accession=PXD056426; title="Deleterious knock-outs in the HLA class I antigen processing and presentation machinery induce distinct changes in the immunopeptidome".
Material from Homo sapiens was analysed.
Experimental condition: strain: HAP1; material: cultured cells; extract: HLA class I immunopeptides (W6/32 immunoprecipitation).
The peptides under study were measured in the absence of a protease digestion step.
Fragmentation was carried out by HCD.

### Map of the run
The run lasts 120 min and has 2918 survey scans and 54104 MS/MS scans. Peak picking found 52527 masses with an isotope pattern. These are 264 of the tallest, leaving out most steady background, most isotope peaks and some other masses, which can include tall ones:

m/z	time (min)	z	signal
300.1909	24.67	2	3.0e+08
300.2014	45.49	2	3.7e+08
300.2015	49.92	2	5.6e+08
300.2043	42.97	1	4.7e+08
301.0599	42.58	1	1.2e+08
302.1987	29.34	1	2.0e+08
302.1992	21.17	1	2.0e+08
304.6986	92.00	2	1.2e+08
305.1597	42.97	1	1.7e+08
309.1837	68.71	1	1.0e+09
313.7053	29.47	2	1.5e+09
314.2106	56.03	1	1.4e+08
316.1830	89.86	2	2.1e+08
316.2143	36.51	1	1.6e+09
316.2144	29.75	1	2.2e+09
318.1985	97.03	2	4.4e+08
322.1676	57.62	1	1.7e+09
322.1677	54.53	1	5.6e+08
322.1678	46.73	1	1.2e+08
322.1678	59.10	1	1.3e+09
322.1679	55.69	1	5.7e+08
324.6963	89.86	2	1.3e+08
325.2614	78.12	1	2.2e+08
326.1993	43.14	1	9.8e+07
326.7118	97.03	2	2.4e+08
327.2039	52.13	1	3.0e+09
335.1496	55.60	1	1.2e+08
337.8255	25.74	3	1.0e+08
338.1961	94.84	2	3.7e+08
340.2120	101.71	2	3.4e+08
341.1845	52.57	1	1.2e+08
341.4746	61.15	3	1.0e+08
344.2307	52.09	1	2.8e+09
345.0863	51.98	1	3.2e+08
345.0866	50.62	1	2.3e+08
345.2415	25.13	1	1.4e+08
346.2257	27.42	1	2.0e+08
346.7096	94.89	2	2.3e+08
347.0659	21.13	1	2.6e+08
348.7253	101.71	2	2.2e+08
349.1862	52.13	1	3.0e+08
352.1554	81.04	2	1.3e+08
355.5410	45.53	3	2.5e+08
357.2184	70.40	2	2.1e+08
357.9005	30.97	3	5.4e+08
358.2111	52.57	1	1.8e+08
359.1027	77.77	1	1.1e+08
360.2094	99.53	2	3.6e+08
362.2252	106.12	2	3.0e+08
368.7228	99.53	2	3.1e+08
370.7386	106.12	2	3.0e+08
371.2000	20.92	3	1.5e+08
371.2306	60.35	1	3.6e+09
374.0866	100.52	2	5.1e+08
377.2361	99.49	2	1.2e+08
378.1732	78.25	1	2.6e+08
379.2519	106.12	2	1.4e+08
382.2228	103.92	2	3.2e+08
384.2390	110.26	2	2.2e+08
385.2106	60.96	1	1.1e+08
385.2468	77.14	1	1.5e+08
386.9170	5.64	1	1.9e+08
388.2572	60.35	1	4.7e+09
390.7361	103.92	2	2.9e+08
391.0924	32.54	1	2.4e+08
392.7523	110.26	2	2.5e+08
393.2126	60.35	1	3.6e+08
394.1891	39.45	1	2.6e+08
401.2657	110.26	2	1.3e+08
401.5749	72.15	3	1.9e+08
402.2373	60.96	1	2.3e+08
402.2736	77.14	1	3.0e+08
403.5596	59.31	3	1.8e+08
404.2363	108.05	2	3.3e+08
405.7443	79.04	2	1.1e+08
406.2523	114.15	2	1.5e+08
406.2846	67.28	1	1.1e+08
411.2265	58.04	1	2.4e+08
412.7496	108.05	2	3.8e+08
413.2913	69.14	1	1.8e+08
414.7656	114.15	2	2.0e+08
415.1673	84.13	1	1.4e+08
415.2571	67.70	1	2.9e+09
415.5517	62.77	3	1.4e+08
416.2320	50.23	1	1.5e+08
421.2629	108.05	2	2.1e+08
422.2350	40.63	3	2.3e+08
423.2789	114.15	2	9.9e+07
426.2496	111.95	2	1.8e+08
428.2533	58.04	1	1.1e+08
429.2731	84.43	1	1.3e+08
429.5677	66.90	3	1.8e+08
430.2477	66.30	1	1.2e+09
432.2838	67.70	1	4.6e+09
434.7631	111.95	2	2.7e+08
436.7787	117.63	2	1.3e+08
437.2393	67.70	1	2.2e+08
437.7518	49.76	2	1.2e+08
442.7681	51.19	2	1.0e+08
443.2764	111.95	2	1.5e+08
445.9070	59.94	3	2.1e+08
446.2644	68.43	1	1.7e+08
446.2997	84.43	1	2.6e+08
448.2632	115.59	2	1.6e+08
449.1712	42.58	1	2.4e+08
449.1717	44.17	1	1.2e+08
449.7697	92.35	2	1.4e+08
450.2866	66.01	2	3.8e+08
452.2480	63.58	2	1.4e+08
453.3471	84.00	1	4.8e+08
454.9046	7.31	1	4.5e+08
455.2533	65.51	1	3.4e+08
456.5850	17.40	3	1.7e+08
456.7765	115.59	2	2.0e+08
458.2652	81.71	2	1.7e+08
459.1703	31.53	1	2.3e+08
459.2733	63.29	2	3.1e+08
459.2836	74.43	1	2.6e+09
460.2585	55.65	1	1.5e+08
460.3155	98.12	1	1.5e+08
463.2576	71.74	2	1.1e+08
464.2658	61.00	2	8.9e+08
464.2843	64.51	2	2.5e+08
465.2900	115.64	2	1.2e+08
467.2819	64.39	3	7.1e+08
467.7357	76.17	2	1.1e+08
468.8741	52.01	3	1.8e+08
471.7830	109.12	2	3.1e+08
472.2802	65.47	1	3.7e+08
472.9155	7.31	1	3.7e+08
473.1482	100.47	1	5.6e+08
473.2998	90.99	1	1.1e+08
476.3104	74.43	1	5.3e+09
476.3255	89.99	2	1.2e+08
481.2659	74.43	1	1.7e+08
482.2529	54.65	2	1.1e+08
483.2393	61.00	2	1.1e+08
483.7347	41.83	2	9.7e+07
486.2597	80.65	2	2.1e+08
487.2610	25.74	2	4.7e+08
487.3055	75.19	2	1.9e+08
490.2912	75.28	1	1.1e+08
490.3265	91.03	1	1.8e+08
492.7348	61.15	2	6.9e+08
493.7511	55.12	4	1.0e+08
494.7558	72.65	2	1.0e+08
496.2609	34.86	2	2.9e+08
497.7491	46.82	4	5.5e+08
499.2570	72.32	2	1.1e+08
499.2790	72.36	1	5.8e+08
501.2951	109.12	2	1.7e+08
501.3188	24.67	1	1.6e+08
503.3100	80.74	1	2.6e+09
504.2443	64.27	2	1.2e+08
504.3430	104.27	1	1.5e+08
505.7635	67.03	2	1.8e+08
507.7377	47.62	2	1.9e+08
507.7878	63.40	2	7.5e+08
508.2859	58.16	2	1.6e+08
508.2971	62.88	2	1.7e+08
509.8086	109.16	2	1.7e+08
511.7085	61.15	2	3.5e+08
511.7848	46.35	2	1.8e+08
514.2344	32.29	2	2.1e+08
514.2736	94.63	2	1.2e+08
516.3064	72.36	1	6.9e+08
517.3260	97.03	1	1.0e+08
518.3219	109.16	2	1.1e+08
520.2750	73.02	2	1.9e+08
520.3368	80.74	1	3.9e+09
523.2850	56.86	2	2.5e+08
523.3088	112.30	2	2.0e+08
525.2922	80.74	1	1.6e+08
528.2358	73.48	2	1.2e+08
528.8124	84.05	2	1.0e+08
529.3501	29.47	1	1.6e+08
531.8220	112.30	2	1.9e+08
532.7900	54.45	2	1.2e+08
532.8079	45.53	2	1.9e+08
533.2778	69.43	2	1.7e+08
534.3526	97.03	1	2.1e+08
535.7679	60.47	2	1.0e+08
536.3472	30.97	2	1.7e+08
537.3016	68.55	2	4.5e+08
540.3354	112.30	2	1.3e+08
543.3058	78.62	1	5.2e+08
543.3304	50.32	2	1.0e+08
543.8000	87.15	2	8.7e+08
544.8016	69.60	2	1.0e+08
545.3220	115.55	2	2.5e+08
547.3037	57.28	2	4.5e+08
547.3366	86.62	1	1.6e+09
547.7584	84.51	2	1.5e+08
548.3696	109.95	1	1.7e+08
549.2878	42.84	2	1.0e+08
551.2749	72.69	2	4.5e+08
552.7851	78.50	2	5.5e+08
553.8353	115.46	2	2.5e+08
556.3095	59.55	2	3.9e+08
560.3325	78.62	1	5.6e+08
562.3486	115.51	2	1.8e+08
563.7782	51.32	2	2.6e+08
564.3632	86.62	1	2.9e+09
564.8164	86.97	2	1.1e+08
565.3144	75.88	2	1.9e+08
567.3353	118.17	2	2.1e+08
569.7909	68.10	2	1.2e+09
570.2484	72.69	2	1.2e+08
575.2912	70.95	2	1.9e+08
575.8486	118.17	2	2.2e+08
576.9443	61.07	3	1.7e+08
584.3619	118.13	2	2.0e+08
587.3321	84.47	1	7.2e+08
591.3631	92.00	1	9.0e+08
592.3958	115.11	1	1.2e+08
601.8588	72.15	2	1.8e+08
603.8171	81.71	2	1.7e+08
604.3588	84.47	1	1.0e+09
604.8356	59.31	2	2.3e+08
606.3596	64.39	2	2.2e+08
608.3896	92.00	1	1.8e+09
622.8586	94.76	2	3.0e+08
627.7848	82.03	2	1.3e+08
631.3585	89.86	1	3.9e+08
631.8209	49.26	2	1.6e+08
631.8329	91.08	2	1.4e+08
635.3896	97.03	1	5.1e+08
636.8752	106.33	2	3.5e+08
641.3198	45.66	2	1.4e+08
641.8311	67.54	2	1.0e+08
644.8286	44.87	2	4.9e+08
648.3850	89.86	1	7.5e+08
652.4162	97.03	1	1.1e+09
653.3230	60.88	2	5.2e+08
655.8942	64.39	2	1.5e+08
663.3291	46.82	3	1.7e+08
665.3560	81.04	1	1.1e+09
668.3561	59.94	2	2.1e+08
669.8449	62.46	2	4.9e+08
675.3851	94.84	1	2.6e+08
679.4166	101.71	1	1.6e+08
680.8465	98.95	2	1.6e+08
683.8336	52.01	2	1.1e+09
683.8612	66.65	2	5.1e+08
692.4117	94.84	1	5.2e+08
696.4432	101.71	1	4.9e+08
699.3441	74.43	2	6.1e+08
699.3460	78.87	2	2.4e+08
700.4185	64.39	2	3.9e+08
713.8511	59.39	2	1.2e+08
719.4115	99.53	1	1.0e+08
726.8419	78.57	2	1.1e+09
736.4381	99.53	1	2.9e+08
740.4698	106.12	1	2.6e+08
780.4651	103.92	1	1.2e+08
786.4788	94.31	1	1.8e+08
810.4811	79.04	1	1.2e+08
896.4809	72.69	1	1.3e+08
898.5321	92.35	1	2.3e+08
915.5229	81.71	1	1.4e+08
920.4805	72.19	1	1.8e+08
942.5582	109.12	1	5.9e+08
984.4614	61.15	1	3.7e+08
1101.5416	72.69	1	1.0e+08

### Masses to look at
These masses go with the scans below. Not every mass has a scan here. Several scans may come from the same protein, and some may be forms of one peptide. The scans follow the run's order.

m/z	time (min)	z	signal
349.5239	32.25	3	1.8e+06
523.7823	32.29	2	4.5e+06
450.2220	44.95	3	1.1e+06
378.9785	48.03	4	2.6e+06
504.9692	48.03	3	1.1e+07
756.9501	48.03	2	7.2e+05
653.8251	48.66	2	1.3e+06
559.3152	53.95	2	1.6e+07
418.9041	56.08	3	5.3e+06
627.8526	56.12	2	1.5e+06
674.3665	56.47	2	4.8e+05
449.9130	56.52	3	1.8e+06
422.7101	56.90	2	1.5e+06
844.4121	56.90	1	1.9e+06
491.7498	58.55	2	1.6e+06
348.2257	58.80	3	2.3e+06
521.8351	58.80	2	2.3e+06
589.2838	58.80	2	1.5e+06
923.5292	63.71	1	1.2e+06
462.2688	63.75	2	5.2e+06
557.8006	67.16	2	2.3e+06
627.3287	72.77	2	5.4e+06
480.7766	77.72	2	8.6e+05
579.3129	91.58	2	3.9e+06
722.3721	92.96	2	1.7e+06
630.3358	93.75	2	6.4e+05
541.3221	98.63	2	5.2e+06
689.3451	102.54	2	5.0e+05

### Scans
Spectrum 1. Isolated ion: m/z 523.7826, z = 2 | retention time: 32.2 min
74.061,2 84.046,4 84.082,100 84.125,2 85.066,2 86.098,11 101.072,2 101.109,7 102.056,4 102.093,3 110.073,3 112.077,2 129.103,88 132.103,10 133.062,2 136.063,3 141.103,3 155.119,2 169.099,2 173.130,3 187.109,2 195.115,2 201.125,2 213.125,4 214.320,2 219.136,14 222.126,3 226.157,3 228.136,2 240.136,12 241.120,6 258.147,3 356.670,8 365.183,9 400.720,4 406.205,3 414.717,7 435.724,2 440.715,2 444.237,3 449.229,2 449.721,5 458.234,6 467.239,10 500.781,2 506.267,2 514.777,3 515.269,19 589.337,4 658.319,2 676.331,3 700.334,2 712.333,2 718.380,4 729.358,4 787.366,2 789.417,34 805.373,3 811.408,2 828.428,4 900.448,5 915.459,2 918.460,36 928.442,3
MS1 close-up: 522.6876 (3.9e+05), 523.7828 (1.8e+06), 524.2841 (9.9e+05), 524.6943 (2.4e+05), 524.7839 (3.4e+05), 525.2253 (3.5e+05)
Ion assignments:
m/z 84.05: imm E-H2O
m/z 84.08: imm K-NH3
m/z 86.10: imm L/I
m/z 101.11: a1
m/z 102.06: imm E
m/z 132.10: y1
m/z 169.10: int VS-H2O
m/z 187.11: int VS
m/z 201.13: y2-H2O
m/z 219.14: y2
m/z 240.14: b2-H2O
m/z 241.12: b2-NH3
m/z 258.15: b2
m/z 356.67: b6-NH3++
m/z 365.18: b6++
m/z 406.21: b7-NH3++
m/z 414.72: b7++
m/z 449.23: b8-H2O++
m/z 449.72: b8-NH3++
m/z 458.23: int RDVS
m/z 514.78: precursor-H2O++
m/z 515.27: precursor-NH3++
m/z 589.34: y5
m/z 712.33: b6-NH3
m/z 718.38: y6
m/z 729.36: b6
m/z 789.42: y7
m/z 811.41: b7-NH3
m/z 828.43: b7
m/z 900.45: y8-H2O
m/z 915.46: b8
m/z 918.46: y8
Rank 1: KEAERDVSL (prob. 0.99)
Source protein: Gem-associated protein 4 (GEMIN4, P57678)

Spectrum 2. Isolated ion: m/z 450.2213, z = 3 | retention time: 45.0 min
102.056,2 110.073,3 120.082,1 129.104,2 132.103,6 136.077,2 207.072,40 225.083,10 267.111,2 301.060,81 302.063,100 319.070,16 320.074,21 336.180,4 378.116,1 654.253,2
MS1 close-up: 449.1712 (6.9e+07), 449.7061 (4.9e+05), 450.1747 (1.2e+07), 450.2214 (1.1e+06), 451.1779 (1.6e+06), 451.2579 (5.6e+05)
Ion assignments:
m/z 102.06: imm E
m/z 110.07: imm H
m/z 132.10: y1
m/z 136.08: imm Y
m/z 267.11: b2
Rank 1: HESTEGKVGYEL (prob. 0.60)
Source protein: U4/U6 small nuclear ribonucleoprotein Prp31 (PRPF31, Q8WWY3), if the peptide is right

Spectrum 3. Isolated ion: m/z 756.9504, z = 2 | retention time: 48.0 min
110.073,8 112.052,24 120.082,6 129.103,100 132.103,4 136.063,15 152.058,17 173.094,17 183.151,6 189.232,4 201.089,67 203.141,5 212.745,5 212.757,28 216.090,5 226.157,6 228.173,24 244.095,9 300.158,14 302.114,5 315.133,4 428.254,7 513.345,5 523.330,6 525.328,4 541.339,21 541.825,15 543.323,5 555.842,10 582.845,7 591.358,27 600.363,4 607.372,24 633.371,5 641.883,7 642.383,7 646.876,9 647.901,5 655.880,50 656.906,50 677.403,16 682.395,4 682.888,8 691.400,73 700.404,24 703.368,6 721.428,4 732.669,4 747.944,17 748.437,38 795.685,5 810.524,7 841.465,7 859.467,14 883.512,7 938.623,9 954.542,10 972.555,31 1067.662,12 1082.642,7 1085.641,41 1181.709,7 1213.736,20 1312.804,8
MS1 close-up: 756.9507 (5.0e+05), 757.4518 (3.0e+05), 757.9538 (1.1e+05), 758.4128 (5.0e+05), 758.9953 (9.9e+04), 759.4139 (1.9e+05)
Ion assignments:
m/z 132.10: y1
m/z 173.09: a2
m/z 201.09: b2
m/z 203.14: y2
m/z 228.17: int VK
m/z 244.10: int EN
m/z 300.16: b3
m/z 315.13: int NEA
m/z 428.25: b4
m/z 513.35: a5
m/z 523.33: b5-H2O
m/z 525.33: b9-H2O++
m/z 541.34: b5
m/z 543.32: y9++
m/z 582.85: b10-NH3++
m/z 591.36: b10++
m/z 607.37: y10++
m/z 646.88: b11-H2O++
m/z 647.90: y11-H2O++
m/z 655.88: b11++
m/z 656.91: y11++
m/z 682.40: b12-H2O++
m/z 682.89: b12-NH3++
m/z 691.40: b12++
m/z 703.37: y6
m/z 721.43: y12++
m/z 747.94: precursor-H2O++
m/z 748.44: precursor-NH3++
m/z 810.52: b7
m/z 841.47: y7-H2O
m/z 859.47: y7
m/z 938.62: b8
m/z 954.54: y8-H2O
m/z 972.56: y8
m/z 1067.66: b9
m/z 1085.64: y9
m/z 1181.71: b10
m/z 1213.74: y10
m/z 1312.80: y11
Rank 1: AEVKLLRKENEAL (prob. 0.99)
Source protein: Golgi-associated PDZ and coiled-coil motif-containing protein (GOPC, Q9HD26)

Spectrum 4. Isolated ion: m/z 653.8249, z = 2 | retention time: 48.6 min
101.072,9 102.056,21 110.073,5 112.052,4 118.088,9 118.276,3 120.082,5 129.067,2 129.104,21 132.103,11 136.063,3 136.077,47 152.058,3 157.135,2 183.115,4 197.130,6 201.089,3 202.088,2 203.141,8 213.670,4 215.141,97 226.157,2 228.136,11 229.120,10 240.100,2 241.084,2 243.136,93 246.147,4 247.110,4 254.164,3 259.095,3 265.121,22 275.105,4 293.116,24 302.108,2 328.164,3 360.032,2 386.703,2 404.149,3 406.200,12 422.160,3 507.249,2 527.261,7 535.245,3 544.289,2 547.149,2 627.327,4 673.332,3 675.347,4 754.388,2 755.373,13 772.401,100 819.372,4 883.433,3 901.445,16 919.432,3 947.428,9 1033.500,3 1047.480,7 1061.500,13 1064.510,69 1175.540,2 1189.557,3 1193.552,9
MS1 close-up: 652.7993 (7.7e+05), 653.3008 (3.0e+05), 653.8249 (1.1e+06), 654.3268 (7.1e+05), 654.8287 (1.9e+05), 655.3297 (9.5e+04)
Ion assignments:
m/z 101.07: imm Q
m/z 102.06: imm E
m/z 118.09: y1
m/z 136.08: imm Y
m/z 215.14: a2
m/z 228.14: y2-H2O
m/z 229.12: y2-NH3
m/z 243.14: b2
m/z 246.15: y2
m/z 254.16: int PR
m/z 265.12: int EY-CO
m/z 275.11: int EY-H2O
m/z 293.12: int EY
m/z 386.70: y7++
m/z 404.15: int EYE-H2O
m/z 406.20: b3
m/z 422.16: int EYE
m/z 507.25: a4
m/z 527.26: int PRSGE
m/z 535.25: b4
m/z 675.35: y6
m/z 754.39: y7-H2O
m/z 755.37: y7-NH3
m/z 772.40: y7
m/z 883.43: y8-H2O
m/z 901.45: y8
m/z 1033.50: a9
m/z 1047.48: y9-NH3
m/z 1061.50: b9
m/z 1064.51: y9
m/z 1175.54: y10-H2O
m/z 1189.56: b10
m/z 1193.55: y10
Rank 1: LEYEPRSGEQV (prob. 0.99)
Source protein: Vacuolar protein sorting-associated protein 16 homolog (VPS16, Q9H269)

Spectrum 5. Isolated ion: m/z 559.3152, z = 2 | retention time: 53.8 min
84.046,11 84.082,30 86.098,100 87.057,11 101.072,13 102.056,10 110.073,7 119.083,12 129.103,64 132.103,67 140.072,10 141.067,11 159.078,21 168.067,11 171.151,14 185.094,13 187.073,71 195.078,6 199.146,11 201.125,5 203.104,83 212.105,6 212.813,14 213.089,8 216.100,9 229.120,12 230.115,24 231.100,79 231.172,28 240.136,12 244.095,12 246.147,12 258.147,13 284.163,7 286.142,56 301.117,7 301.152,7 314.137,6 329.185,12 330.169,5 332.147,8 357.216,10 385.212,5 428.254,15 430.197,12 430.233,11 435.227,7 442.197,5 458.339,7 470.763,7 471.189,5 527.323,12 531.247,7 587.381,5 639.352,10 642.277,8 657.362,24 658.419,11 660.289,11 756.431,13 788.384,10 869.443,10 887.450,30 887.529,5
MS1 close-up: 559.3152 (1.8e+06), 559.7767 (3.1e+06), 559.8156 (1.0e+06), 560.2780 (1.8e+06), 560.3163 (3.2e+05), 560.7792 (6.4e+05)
Ion assignments:
m/z 84.05: imm E-H2O
m/z 84.08: imm K-NH3
m/z 86.10: imm L/I
m/z 101.07: imm Q
m/z 102.06: imm E
m/z 132.10: y1
m/z 171.15: int VV-CO
m/z 199.15: int VV
m/z 203.10: a2
m/z 212.11: int TQ-H2O
m/z 213.09: b2-H2O
m/z 230.12: int TQ
m/z 231.10: b2
m/z 231.17: y2
m/z 240.14: int EK-H2O
m/z 258.15: int EK
m/z 301.15: int TQA
m/z 314.14: b3-H2O
m/z 329.19: int AEK
m/z 332.15: b3
m/z 357.22: int EKV
m/z 428.25: int AEKV
m/z 430.20: int ETQA
m/z 435.23: b8-H2O++
m/z 442.20: b4-H2O
m/z 458.34: y4
m/z 531.25: b5
m/z 587.38: y5
m/z 642.28: b6-H2O
m/z 658.42: y6
m/z 660.29: b6
m/z 788.38: b7
m/z 869.44: b8-H2O
m/z 887.45: b8
m/z 887.53: y8
Rank 1: TETQAEKVVL (prob. 0.99)
Source protein: Golgi-associated PDZ and coiled-coil motif-containing protein (GOPC, Q9HD26)

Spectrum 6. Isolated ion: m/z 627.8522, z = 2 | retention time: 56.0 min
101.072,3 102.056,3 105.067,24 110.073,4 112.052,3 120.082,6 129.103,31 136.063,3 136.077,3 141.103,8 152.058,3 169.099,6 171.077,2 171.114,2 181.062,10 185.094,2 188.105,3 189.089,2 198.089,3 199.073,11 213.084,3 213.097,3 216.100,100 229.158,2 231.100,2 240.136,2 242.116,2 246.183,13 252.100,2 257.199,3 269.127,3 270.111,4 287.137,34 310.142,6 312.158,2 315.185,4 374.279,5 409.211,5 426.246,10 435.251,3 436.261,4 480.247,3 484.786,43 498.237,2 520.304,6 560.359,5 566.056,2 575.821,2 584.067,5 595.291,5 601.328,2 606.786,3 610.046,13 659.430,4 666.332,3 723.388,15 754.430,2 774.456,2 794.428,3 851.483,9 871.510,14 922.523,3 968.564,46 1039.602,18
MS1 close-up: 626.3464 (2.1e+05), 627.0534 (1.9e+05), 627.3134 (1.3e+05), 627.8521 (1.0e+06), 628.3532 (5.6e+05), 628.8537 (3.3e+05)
Ion assignments:
m/z 101.07: imm Q
m/z 141.10: int AP-CO
m/z 169.10: int AP
m/z 188.11: a2
m/z 198.09: b2-H2O
m/z 199.07: b2-NH3
m/z 216.10: b2
m/z 229.16: y2-NH3
m/z 246.18: y2
m/z 257.20: int KK
m/z 269.13: b3-H2O
m/z 270.11: b3-NH3
m/z 287.14: b3
m/z 310.14: int PPD
m/z 312.16: int PDV
m/z 315.19: int WK
m/z 374.28: y3
m/z 409.21: int PPDV
m/z 436.26: y7++
m/z 484.79: y8++
m/z 498.24: int PDVW
m/z 520.30: y9++
m/z 560.36: y4
m/z 575.82: y10-NH3++
m/z 595.29: int PPDVW
m/z 659.43: y5
m/z 723.39: int PPDVWK
m/z 754.43: int PDVWKK
m/z 774.46: y6
m/z 871.51: y7
m/z 968.56: y8
m/z 1039.60: y9
Rank 1: SQAPPDVWKKV (prob. 0.99)
Source protein: BLOC-2 complex member HPS6 (HPS6, Q86YV9)

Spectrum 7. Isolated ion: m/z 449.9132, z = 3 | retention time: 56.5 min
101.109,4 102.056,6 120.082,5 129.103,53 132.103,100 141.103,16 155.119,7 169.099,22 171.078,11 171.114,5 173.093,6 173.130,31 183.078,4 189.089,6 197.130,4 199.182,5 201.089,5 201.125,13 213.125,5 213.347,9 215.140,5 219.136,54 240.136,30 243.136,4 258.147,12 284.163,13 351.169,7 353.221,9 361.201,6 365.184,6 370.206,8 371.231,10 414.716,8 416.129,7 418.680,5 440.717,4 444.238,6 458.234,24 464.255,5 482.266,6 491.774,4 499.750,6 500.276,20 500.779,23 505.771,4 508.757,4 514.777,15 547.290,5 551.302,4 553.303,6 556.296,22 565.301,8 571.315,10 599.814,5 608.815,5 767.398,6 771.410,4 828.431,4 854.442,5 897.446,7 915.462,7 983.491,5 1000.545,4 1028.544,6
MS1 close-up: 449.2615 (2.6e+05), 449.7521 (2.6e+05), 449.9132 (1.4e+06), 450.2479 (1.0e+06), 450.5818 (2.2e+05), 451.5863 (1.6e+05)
Compared with scan 1, the neutral mass is about 301.17 Da heavier. The peaks in common include that scan's b2, b6++, b7, b7++, b8, y1 and y2.
Ion assignments:
m/z 101.11: a1
m/z 102.06: imm E
m/z 132.10: y1
m/z 171.08: int TS-H2O
m/z 173.09: int EA-CO
m/z 183.08: int EA-H2O
m/z 189.09: int TS
m/z 197.13: int LT-H2O
m/z 201.09: int EA
m/z 201.13: y2-H2O
m/z 215.14: int LT
m/z 219.14: y2
m/z 240.14: b2-H2O
m/z 258.15: b2
m/z 365.18: b6++
m/z 414.72: b7++
m/z 444.24: precursor-NH3+++
m/z 458.23: b4
m/z 505.77: b9-H2O++
m/z 514.78: b9++
m/z 556.30: b10-H2O++
m/z 565.30: b10++
m/z 599.81: b11-H2O++
m/z 608.82: b11++
m/z 828.43: b7
m/z 897.45: b8-H2O
m/z 915.46: b8
m/z 1000.55: a9
m/z 1028.54: b9
Rank 1: KEAERDVSLTSL (prob. 0.99)
Source protein: Gem-associated protein 4 (GEMIN4, P57678)

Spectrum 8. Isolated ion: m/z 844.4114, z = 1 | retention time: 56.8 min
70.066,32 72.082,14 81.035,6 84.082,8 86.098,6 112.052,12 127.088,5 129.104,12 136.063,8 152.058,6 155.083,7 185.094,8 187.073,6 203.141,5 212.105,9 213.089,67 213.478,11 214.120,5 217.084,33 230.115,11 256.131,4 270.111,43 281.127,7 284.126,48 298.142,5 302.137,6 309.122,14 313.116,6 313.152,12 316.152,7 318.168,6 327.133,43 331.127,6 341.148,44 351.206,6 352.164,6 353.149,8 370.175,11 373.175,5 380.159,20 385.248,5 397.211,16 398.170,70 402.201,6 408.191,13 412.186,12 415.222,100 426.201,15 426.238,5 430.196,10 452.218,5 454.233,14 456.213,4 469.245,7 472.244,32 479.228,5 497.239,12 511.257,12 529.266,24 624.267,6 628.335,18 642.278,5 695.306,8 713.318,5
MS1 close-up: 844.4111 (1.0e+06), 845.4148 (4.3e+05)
Ion assignments:
m/z 70.07: imm P
m/z 72.08: imm V
m/z 86.10: imm L/I
m/z 203.14: y2
m/z 212.11: int GGP
m/z 214.12: int VGG
m/z 217.08: b2
m/z 270.11: int GPD
m/z 284.13: int PDA
m/z 316.15: b3
m/z 318.17: y3
m/z 327.13: int GGPD
m/z 341.15: int GPDA
m/z 373.18: b4
m/z 397.21: y4-H2O
m/z 402.20: a5
m/z 412.19: b5-H2O
m/z 415.22: y4
m/z 430.20: b5
m/z 454.23: y5-H2O
m/z 472.24: y5
m/z 511.26: y6-H2O
m/z 529.27: y6
m/z 624.27: b7-H2O
m/z 628.34: y7
m/z 642.28: b7
m/z 695.31: b8-H2O
m/z 713.32: b8
Rank 1: SEVGGPDAL (prob. 0.99)
Source protein: Isoleucine--tRNA ligase, mitochondrial (IARS2, Q9NSE4)

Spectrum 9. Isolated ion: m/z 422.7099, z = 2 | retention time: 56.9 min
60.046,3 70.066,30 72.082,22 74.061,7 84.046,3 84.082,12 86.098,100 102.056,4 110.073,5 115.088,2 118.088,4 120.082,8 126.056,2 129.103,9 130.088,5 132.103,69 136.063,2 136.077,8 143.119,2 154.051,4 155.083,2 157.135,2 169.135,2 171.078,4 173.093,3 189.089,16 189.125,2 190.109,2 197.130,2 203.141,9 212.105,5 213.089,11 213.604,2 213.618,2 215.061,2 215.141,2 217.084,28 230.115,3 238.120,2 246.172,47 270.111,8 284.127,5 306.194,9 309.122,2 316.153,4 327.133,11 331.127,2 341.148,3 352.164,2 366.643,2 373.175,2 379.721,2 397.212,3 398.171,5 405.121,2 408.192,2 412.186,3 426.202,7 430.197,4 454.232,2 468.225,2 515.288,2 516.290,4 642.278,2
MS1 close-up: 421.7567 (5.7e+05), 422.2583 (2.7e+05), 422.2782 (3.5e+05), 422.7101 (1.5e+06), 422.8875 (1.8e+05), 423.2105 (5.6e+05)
Same neutral mass as scan 8, at another charge and at about the same time. Shared peaks include that scan's b2, b3, b4, b5, b7 and y2.
Ion assignments:
m/z 60.05: a1
m/z 70.07: imm P
m/z 72.08: imm V
m/z 84.05: imm E-H2O
m/z 86.10: imm L/I
m/z 102.06: imm E
m/z 132.10: y1
m/z 155.08: int GP
m/z 189.09: a2
m/z 203.14: y2
m/z 212.11: int GGP
m/z 213.09: int PD
m/z 217.08: b2
m/z 270.11: int GPD
m/z 284.13: int PDA
m/z 316.15: b3
m/z 327.13: int GGPD
m/z 341.15: int GPDA
m/z 373.18: b4
m/z 397.21: y4-H2O
m/z 412.19: b5-H2O
m/z 430.20: b5
m/z 454.23: y5-H2O
m/z 642.28: b7
Rank 1: SEVGGPDAL (prob. 0.99)
Source protein: Isoleucine--tRNA ligase, mitochondrial (IARS2, Q9NSE4)

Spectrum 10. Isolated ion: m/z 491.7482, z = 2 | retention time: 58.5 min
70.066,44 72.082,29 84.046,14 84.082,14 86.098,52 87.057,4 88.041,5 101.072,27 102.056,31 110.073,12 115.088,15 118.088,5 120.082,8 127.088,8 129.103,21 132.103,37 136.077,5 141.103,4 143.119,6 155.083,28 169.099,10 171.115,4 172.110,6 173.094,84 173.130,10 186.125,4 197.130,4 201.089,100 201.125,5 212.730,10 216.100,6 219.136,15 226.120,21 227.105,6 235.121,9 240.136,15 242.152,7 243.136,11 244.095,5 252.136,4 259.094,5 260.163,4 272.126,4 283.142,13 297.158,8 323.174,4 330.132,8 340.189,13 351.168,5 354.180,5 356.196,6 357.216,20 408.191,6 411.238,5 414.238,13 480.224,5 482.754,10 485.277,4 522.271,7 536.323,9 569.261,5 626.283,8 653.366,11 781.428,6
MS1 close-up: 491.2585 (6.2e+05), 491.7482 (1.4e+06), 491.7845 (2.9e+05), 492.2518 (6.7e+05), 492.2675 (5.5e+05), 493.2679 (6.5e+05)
Ion assignments:
m/z 70.07: imm P
m/z 84.05: imm E-H2O
m/z 86.10: imm L/I
m/z 101.07: imm Q
m/z 102.06: imm E
m/z 127.09: int GP-CO
m/z 132.10: y1
m/z 141.10: int PA-CO
m/z 155.08: int GP
m/z 169.10: int PA
m/z 173.09: a2
m/z 201.09: b2
m/z 226.12: int PQ
m/z 227.11: int EP
m/z 240.14: int PAA
m/z 242.15: y2-H2O
m/z 243.14: y2-NH3
m/z 259.09: int EE
m/z 260.16: y2
m/z 283.14: int GPQ
m/z 297.16: int PAAG
m/z 330.13: b3
m/z 340.19: y3-NH3
m/z 354.18: int AGPQ
m/z 357.22: y3
m/z 414.24: y4
m/z 485.28: y5
m/z 522.27: int PAAGPQ
m/z 569.26: b6
m/z 626.28: b7
m/z 653.37: y7
Rank 1: AEEPAAGPQL (prob. 0.90)
Source protein: Protein Mis18-beta (OIP5, O43482)

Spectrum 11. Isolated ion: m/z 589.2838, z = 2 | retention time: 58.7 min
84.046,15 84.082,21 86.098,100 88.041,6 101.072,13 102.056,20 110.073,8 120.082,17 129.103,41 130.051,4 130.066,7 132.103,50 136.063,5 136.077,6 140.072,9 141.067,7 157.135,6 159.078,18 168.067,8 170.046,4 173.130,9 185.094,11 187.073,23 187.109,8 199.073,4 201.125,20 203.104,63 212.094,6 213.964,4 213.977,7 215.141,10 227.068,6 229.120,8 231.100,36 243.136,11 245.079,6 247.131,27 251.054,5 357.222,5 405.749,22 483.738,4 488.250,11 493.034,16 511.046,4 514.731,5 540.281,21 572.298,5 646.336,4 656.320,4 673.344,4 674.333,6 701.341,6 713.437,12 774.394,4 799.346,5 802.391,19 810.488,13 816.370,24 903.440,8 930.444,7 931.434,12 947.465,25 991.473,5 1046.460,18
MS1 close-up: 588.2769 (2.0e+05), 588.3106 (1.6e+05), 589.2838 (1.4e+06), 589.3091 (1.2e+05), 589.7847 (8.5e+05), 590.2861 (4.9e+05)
Ion assignments:
m/z 84.05: imm E-H2O
m/z 86.10: imm L/I
m/z 88.04: imm D
m/z 101.07: imm Q
m/z 102.06: imm E
m/z 132.10: y1
m/z 203.10: a2
m/z 227.07: int ED-H2O
m/z 229.12: y2-H2O
m/z 231.10: b2
m/z 245.08: int ED
m/z 247.13: y2
m/z 488.25: b4
m/z 514.73: b8-H2O++
m/z 572.30: int TRWQ
m/z 646.34: a5
m/z 656.32: b5-H2O
m/z 674.33: b5
m/z 774.39: a6
m/z 802.39: b6
m/z 903.44: a7
m/z 930.44: y7-NH3
m/z 931.43: b7
m/z 947.47: y7
m/z 1046.46: b8
Rank 1: TETRWQEDL (prob. 0.99)
Source protein: Gem-associated protein 4 (GEMIN4, P57678)

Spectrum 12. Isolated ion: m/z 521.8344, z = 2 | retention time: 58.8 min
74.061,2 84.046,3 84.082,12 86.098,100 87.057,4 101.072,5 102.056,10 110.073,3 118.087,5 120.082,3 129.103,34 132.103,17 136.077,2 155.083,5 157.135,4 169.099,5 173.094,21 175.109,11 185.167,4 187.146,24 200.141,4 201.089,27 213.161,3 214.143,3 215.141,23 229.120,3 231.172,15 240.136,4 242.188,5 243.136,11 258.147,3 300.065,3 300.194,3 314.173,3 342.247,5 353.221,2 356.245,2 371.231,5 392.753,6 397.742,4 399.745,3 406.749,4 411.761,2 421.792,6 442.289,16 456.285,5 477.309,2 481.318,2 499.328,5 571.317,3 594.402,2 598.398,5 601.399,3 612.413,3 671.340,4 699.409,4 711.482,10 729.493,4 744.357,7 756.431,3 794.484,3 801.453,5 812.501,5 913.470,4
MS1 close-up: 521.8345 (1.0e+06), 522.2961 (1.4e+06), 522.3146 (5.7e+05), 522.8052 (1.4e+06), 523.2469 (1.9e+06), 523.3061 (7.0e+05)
Ion assignments:
m/z 84.05: imm E-H2O
m/z 84.08: imm K-NH3
m/z 86.10: imm L/I
m/z 102.06: imm E
m/z 132.10: y1
m/z 173.09: a2
m/z 201.09: b2
m/z 213.16: y2-H2O
m/z 215.14: int EL-CO
m/z 231.17: y2
m/z 240.14: int KE-H2O
m/z 242.19: int LK
m/z 243.14: int EL
m/z 258.15: int KE
m/z 314.17: b3
m/z 353.22: int ELK-H2O
m/z 356.25: y6-H2O++
m/z 371.23: int ELK
m/z 397.74: b7-H2O++
m/z 406.75: b7++
m/z 421.79: y7++
m/z 456.29: b8++
m/z 477.31: y8-H2O++
m/z 499.33: int LKEK
m/z 571.32: b5
m/z 601.40: y5
m/z 699.41: b6
m/z 711.48: y6-H2O
m/z 729.49: y6
m/z 794.48: b7-H2O
m/z 812.50: b7
Rank 1: AELKEKIVL (prob. 0.99)
Source protein: Protein Mis18-beta (OIP5, O43482)

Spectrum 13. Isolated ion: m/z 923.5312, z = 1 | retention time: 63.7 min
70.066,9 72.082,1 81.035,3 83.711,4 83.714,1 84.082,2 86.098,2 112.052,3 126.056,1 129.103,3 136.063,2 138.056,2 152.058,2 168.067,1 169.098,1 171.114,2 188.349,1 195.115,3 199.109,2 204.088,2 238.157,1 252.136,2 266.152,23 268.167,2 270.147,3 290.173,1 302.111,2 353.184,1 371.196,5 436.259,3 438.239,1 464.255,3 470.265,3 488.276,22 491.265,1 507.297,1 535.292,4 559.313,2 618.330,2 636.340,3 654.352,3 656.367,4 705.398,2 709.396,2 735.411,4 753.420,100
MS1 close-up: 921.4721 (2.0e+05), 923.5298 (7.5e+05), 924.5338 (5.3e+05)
Ion assignments:
m/z 70.07: imm P
m/z 72.08: imm V
m/z 169.10: int PA
m/z 171.11: b2
m/z 195.12: int PP
m/z 199.11: int PT
m/z 252.14: int APT-H2O
m/z 266.15: int PPA
m/z 268.17: b3
m/z 270.15: int APT
m/z 290.17: y3
m/z 371.20: int PTAT
m/z 436.26: b5
m/z 438.24: int PAPTA
m/z 464.26: int PPAPT
m/z 470.27: y5-H2O
m/z 488.28: y5
m/z 535.29: int PPAPTA
m/z 559.31: y6
m/z 656.37: y7
m/z 705.40: b8
m/z 735.41: y8-H2O
m/z 753.42: y8
Rank 1: AVPPAPTATV (prob. 0.95)
Source protein: SR-related and CTD-associated factor 4 (SCAF4, O95104)

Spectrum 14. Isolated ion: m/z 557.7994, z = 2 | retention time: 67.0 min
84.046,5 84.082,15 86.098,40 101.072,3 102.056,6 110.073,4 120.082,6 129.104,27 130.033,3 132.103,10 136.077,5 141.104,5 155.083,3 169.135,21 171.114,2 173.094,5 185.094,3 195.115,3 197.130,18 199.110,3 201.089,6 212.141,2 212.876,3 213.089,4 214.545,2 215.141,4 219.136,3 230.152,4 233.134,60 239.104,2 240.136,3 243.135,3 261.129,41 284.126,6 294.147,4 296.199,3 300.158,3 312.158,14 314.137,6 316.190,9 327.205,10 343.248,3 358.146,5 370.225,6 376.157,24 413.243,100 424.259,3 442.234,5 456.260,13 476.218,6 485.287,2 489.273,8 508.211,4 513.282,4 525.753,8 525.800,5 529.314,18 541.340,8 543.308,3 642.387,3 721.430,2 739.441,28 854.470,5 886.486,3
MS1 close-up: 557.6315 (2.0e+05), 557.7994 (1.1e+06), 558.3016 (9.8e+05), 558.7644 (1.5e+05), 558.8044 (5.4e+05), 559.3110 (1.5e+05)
Ion assignments:
m/z 84.08: imm K-NH3
m/z 86.10: imm L/I
m/z 132.10: y1
m/z 171.11: int PT-CO
m/z 185.09: int PS
m/z 195.12: int PP
m/z 197.13: b2-CH4SO
m/z 199.11: int PT
m/z 212.14: int TK-H2O
m/z 213.09: int DP
m/z 219.14: y2
m/z 230.15: int TK
m/z 233.13: a2
m/z 261.13: b2
m/z 312.16: b3-CH4SO
m/z 314.14: int DPT
m/z 316.19: y3
m/z 327.21: int PTK
m/z 358.15: b3-H2O
m/z 370.23: y7++
m/z 376.16: b3
m/z 413.24: y4
m/z 424.26: int PTKP
m/z 442.23: int DPTK
m/z 525.80: precursor-CH4SO++
m/z 541.34: y5
m/z 642.39: y6
m/z 721.43: y7-H2O
m/z 739.44: y7
m/z 854.47: y8
Rank 1: M[Oxidation]LDPTKPPSL (prob. 0.99)
Source protein: UL16-binding protein 1 (ULBP1, Q9BZM6)

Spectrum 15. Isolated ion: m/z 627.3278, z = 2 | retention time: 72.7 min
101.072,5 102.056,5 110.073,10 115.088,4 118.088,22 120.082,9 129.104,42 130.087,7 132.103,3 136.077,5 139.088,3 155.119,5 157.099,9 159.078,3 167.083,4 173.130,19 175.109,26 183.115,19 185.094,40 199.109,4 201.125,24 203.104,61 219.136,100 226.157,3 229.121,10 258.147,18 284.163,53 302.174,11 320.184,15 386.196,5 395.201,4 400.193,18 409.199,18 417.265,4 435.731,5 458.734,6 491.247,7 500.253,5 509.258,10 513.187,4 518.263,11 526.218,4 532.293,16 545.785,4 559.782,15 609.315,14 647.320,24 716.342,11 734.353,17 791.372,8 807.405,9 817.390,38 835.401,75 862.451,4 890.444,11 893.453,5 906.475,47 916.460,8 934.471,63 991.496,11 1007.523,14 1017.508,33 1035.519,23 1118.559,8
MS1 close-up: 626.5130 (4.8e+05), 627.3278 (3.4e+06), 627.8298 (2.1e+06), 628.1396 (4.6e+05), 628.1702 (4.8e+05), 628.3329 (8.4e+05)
Ion assignments:
m/z 118.09: y1
m/z 120.08: imm F
m/z 175.11: int TT-CO
m/z 185.09: int TT-H2O
m/z 201.13: y2-H2O
m/z 203.10: int TT
m/z 219.14: y2
m/z 302.17: y3-H2O
m/z 320.18: y3
m/z 409.20: b7-H2O++
m/z 417.27: b3
m/z 458.73: b8-H2O++
m/z 509.26: b9-H2O++
m/z 518.26: b9++
m/z 532.29: b4
m/z 559.78: b10-H2O++
m/z 647.32: b5
m/z 716.34: b6-H2O
m/z 734.35: b6
m/z 807.41: a7
m/z 817.39: b7-H2O
m/z 835.40: b7
m/z 906.48: a8
m/z 916.46: b8-H2O
m/z 934.47: b8
m/z 1007.52: a9
m/z 1017.51: b9-H2O
m/z 1035.52: b9
m/z 1118.56: b10-H2O
Rank 1: RLFDDSTVTTV (prob. 0.99)
Source protein: Ubiquitin carboxyl-terminal hydrolase 19 (USP19, O94966)

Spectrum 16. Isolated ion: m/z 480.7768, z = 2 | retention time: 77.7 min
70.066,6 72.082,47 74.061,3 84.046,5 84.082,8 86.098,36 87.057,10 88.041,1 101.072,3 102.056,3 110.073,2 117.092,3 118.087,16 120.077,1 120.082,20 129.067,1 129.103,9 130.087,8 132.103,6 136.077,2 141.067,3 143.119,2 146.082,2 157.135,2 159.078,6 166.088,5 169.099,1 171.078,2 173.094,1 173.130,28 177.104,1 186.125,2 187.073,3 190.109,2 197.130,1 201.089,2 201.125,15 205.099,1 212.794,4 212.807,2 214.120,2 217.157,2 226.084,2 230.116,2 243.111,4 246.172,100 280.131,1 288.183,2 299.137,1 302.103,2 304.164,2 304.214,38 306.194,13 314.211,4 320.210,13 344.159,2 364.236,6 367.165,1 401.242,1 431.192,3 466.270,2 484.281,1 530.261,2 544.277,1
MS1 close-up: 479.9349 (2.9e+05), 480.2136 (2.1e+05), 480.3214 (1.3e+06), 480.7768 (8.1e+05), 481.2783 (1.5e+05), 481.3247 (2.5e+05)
Ion assignments:
m/z 72.08: imm V
m/z 74.06: imm T
m/z 84.05: imm Q-NH3
m/z 86.10: imm L/I
m/z 87.06: imm N
m/z 101.07: imm Q
m/z 118.09: y1
m/z 173.13: a2
m/z 201.13: b2
m/z 217.16: y2
m/z 314.21: b3
m/z 344.16: int TQN
m/z 401.24: b4
m/z 431.19: int STQN
m/z 484.28: b5-H2O
Rank 1: SLISTQNVV (prob. 0.99)
Source protein: Forkhead box protein O3 (FOXO3, O43524)

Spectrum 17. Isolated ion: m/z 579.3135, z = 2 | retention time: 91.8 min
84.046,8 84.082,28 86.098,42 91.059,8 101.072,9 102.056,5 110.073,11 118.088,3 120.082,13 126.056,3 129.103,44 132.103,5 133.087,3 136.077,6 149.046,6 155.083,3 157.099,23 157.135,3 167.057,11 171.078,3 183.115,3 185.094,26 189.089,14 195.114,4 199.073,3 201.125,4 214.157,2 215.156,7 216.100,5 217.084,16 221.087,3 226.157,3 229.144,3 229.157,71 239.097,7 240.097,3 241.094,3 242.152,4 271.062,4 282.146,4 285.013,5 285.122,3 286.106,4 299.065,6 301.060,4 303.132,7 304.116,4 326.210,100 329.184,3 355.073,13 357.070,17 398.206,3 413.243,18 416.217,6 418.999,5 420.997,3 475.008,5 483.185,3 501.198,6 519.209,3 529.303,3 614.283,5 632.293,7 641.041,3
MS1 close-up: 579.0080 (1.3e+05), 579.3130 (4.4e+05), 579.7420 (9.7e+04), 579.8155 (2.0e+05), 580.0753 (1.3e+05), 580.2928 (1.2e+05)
Ion assignments:
m/z 84.05: imm E-H2O
m/z 86.10: imm L/I
m/z 101.07: imm Q
m/z 102.06: imm E
m/z 132.10: y1
m/z 157.10: int SP-CO
m/z 183.12: int IS-H2O
m/z 185.09: int SP
m/z 189.09: a2
m/z 195.11: int PP
m/z 199.07: b2-H2O
m/z 201.13: int IS
m/z 214.16: int QL-CO
m/z 216.10: int SQ
m/z 217.08: b2
m/z 229.16: y2
m/z 242.15: int QL
m/z 282.15: int SPP
m/z 285.12: int SSQ-H2O
m/z 286.11: b3-H2O
m/z 303.13: int SSQ
m/z 304.12: b3
m/z 326.21: y3
m/z 329.18: int SQL
m/z 413.24: y4
m/z 416.22: int SSQL
m/z 501.20: b5-H2O
m/z 519.21: b5
m/z 614.28: b6-H2O
m/z 632.29: b6
Rank 1: SESSQLISPPL (prob. 0.99)
Source protein: Lamina-associated polypeptide 2, isoform alpha (TMPO, P42166)

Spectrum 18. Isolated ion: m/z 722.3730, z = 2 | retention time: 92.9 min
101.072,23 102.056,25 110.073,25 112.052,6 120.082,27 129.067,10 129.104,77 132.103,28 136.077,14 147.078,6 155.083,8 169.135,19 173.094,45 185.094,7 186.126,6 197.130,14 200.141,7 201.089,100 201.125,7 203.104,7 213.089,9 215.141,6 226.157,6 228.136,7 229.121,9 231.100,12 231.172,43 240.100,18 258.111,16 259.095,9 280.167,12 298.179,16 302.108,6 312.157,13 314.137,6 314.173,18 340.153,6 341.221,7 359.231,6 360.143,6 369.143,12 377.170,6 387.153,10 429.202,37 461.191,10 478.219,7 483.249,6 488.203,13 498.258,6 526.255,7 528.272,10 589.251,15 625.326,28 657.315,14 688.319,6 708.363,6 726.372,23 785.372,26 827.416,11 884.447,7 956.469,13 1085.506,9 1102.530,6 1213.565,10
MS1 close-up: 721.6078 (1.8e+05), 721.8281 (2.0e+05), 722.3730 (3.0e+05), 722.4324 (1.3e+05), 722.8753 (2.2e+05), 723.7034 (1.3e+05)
Ion assignments:
m/z 101.07: imm Q
m/z 102.06: imm E
m/z 132.10: y1
m/z 173.09: a2
m/z 201.09: b2
m/z 231.17: y2
m/z 280.17: int PVT-H2O
m/z 298.18: int PVT
m/z 312.16: int DPV
m/z 314.17: b3
m/z 341.22: y3-H2O
m/z 359.23: y3
m/z 360.14: int TEE
m/z 369.14: int EEQ-H2O
m/z 387.15: int EEQ
m/z 429.20: b4
m/z 461.19: int TTEE
m/z 488.20: int TEEQ
m/z 498.26: a5
m/z 526.26: b5
m/z 528.27: int PVTTE
m/z 625.33: b6
m/z 657.32: int PVTTEE
m/z 708.36: b7-H2O
m/z 726.37: b7
m/z 827.42: b8
m/z 956.47: b9
m/z 1085.51: b10
m/z 1213.57: b11
Rank 1: AELDPVTTEEQVL (prob. 0.99)
Source protein: Mitofusin-2 (MFN2, O95140)

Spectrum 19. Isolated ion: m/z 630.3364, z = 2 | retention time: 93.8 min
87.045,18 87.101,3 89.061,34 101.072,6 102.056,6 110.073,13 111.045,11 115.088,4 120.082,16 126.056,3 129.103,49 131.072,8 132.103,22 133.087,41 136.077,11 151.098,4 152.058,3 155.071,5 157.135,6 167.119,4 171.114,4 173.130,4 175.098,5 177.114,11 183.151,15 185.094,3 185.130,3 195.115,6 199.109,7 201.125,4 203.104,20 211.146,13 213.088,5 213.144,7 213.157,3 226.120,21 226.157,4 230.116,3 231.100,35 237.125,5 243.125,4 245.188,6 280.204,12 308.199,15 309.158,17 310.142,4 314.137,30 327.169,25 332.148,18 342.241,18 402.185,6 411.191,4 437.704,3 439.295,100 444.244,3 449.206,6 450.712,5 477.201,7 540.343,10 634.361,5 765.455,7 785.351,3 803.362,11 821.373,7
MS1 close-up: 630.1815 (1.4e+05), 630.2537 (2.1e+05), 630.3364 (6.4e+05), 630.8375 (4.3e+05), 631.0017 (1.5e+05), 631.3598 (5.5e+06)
Ion assignments:
m/z 101.07: imm Q
m/z 102.06: imm E
m/z 132.10: y1
m/z 136.08: imm Y
m/z 203.10: a2
m/z 213.09: b2-H2O
m/z 231.10: b2
m/z 245.19: y2
m/z 308.20: int PPI
m/z 309.16: int PQT-H2O
m/z 314.14: b3-H2O
m/z 327.17: int PQT
m/z 332.15: b3
m/z 342.24: y3
m/z 439.30: y4
m/z 477.20: b4-H2O
m/z 540.34: y5
m/z 634.36: int PQTPPI
m/z 765.46: y7
m/z 803.36: b7-H2O
m/z 821.37: b7
Rank 1: TETYPQTPPIL (prob. 0.99)
Source protein: RWD domain-containing protein 4 (RWDD4, Q6NW29)

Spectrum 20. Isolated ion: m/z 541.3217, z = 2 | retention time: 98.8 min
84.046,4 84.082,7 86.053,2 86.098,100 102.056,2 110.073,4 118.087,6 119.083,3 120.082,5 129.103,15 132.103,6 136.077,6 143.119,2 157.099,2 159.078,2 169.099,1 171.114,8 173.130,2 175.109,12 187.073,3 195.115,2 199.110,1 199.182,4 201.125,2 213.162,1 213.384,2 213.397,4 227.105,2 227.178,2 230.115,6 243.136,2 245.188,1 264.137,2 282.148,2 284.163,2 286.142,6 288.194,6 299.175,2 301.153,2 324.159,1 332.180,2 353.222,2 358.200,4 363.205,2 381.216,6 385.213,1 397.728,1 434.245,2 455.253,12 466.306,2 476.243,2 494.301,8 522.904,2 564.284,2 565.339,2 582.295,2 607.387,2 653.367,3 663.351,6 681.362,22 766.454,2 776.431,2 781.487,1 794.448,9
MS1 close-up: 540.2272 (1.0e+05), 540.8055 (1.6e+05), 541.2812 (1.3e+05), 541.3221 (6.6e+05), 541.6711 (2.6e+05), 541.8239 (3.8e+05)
Ion assignments:
m/z 84.05: imm Q-NH3
m/z 86.10: imm L/I
m/z 118.09: y1
m/z 143.12: int LG-CO
m/z 157.10: y2-H2O
m/z 169.10: int AP
m/z 171.11: int LG
m/z 175.11: y2
m/z 195.12: int PP
m/z 199.18: int IL-CO
m/z 213.16: int VI
m/z 227.18: int IL
m/z 230.12: b2
m/z 264.14: int PPS-H2O
m/z 282.15: int PPS
m/z 284.16: int PSV
m/z 288.19: y3
m/z 301.15: b3
m/z 381.22: int PPSV
m/z 494.30: int PPSVI
m/z 564.28: b6-H2O
m/z 582.30: b6
m/z 607.39: int PPSVIL
m/z 653.37: a7
m/z 663.35: b7-H2O
m/z 681.36: b7
m/z 766.45: a8
m/z 776.43: b8-H2O
m/z 781.49: y8
m/z 794.45: b8
Rank 1: TQAPPSVILGV (prob. 0.99)
Source protein: Protein DENND6A (DENND6A, Q8IWF6)

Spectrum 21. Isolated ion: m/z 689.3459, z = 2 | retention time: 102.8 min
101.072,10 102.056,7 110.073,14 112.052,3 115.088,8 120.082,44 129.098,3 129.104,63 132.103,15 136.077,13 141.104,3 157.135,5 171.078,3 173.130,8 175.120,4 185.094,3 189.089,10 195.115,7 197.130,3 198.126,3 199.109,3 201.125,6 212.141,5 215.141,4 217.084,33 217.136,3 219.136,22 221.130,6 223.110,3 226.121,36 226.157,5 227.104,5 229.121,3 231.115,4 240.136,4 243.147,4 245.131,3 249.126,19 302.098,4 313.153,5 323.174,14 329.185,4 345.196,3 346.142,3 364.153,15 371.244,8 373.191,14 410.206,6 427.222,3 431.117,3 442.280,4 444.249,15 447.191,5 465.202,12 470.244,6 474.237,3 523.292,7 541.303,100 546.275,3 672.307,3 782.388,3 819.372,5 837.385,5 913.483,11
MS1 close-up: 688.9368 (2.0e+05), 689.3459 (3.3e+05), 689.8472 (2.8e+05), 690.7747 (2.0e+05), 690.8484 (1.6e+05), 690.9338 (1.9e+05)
Ion assignments:
m/z 101.07: imm Q
m/z 102.06: imm E
m/z 120.08: imm F
m/z 132.10: y1
m/z 189.09: a2
m/z 195.12: int PP
m/z 198.13: int PQ-CO
m/z 199.11: int TP
m/z 201.13: y2-H2O
m/z 217.08: b2
m/z 217.14: int FP-CO
m/z 219.14: y2
m/z 221.13: int FT-CO
m/z 226.12: int PQ
m/z 231.12: int FT-H2O
m/z 245.13: int FP
m/z 249.13: int FT
m/z 313.15: int PQS
m/z 323.17: int PPQ
m/z 329.19: y3-H2O
m/z 346.14: b3-H2O
m/z 364.15: b3
m/z 373.19: int PQF
m/z 410.21: int PPQS
m/z 427.22: y4-NH3
m/z 444.25: y4
m/z 447.19: b4-H2O
m/z 465.20: b4
m/z 470.24: int PQFP
m/z 474.24: int FTPQ
m/z 523.29: y5-H2O
m/z 541.30: y5
m/z 672.31: b6-H2O
m/z 819.37: b7-H2O
m/z 837.39: b7
m/z 913.48: y8
Rank 1: SEFTPQFPPQSL (prob. 0.99)
Source protein: TOX high mobility group box family member 3 (TOX3, O15405)

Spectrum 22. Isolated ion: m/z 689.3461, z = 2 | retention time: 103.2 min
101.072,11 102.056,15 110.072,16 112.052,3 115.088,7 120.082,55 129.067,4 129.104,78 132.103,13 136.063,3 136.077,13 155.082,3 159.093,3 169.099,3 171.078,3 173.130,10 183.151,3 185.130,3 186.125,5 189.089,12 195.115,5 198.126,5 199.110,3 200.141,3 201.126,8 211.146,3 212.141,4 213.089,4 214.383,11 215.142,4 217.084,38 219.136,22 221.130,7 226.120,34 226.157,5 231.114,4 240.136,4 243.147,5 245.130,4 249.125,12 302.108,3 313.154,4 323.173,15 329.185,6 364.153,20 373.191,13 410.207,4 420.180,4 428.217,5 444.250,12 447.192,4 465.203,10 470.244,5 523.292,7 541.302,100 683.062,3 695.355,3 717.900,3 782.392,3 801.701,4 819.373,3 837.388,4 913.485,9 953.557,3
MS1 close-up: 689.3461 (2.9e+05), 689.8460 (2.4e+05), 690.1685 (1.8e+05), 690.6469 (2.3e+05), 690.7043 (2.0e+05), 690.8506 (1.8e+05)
The same precursor as scan 21 and at about the same time. Recurring here: scan 21's b3, b4, b7, y1, y2, y4, y5 and y8.
Ion assignments:
m/z 101.07: imm Q
m/z 102.06: imm E
m/z 120.08: imm F
m/z 132.10: y1
m/z 189.09: a2
m/z 195.12: int PP
m/z 198.13: int PQ-CO
m/z 199.11: int TP
m/z 201.13: y2-H2O
m/z 217.08: b2
m/z 219.14: y2
m/z 221.13: int FT-CO
m/z 226.12: int PQ
m/z 231.11: int FT-H2O
m/z 245.13: int FP
m/z 249.13: int FT
m/z 313.15: int PQS
m/z 323.17: int PPQ
m/z 329.19: y3-H2O
m/z 364.15: b3
m/z 373.19: int PQF
m/z 410.21: int PPQS
m/z 444.25: y4
m/z 447.19: b4-H2O
m/z 465.20: b4
m/z 470.24: int PQFP
m/z 523.29: y5-H2O
m/z 541.30: y5
m/z 695.36: int PQFPPQ
m/z 819.37: b7-H2O
m/z 837.39: b7
m/z 913.49: y8
Rank 1: SEFTPQFPPQSL (prob. 0.99)
Source protein: TOX high mobility group box family member 3 (TOX3, O15405)

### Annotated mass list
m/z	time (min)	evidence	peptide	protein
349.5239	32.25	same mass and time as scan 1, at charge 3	KEAERDVSL	GEMIN4
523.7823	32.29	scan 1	KEAERDVSL	GEMIN4
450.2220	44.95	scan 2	HESTEGKVGYEL (uncertain)	PRPF31, if the peptide is right
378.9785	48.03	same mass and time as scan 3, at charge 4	AEVKLLRKENEAL	GOPC
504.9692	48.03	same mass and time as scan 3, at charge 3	AEVKLLRKENEAL	GOPC
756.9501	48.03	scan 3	AEVKLLRKENEAL	GOPC
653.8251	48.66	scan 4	LEYEPRSGEQV	VPS16
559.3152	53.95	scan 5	TETQAEKVVL	GOPC
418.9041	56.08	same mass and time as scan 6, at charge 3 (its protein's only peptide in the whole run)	SQAPPDVWKKV	HPS6 (rests on one peptide)
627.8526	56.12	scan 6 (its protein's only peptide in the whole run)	SQAPPDVWKKV	HPS6 (rests on one peptide)
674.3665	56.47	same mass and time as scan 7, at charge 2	KEAERDVSLTSL	GEMIN4
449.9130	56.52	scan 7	KEAERDVSLTSL	GEMIN4
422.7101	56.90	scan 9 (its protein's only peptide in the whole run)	SEVGGPDAL	IARS2 (rests on one peptide)
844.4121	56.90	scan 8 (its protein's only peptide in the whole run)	SEVGGPDAL	IARS2 (rests on one peptide)
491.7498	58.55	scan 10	AEEPAAGPQL	OIP5
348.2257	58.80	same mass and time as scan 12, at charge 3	AELKEKIVL	OIP5
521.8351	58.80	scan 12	AELKEKIVL	OIP5
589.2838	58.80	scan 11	TETRWQEDL	GEMIN4
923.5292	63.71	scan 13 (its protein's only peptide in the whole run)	AVPPAPTATV	SCAF4 (rests on one peptide)
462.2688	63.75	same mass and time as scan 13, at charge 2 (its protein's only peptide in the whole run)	AVPPAPTATV	SCAF4 (rests on one peptide)
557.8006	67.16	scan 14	M[Oxidation]LDPTKPPSL	ULBP1
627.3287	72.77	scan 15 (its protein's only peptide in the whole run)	RLFDDSTVTTV	USP19 (rests on one peptide)
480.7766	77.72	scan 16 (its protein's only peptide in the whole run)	SLISTQNVV	FOXO3 (rests on one peptide)
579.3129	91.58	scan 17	SESSQLISPPL	TMPO
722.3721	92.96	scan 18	AELDPVTTEEQVL	MFN2
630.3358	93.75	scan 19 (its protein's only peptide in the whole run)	TETYPQTPPIL	RWDD4 (rests on one peptide)
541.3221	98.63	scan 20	TQAPPSVILGV	DENND6A
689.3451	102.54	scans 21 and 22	SEFTPQFPPQSL	TOX3

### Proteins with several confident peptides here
- Scans 1, 7 and 11: 3 peptides of Gem-associated protein 4 (GEMIN4, P57678). These scans cover residues 88-96 and 294-305 of its 1058 residues.
- Scans 3 and 5: 2 peptides of Golgi-associated PDZ and coiled-coil motif-containing protein (GOPC, Q9HD26). These scans cover residues 106-115 and 177-189 of its 462 residues.
- Scans 10 and 12: 2 peptides of Protein Mis18-beta (OIP5, O43482). These scans cover residues 57-66 and 197-205 of its 229 residues.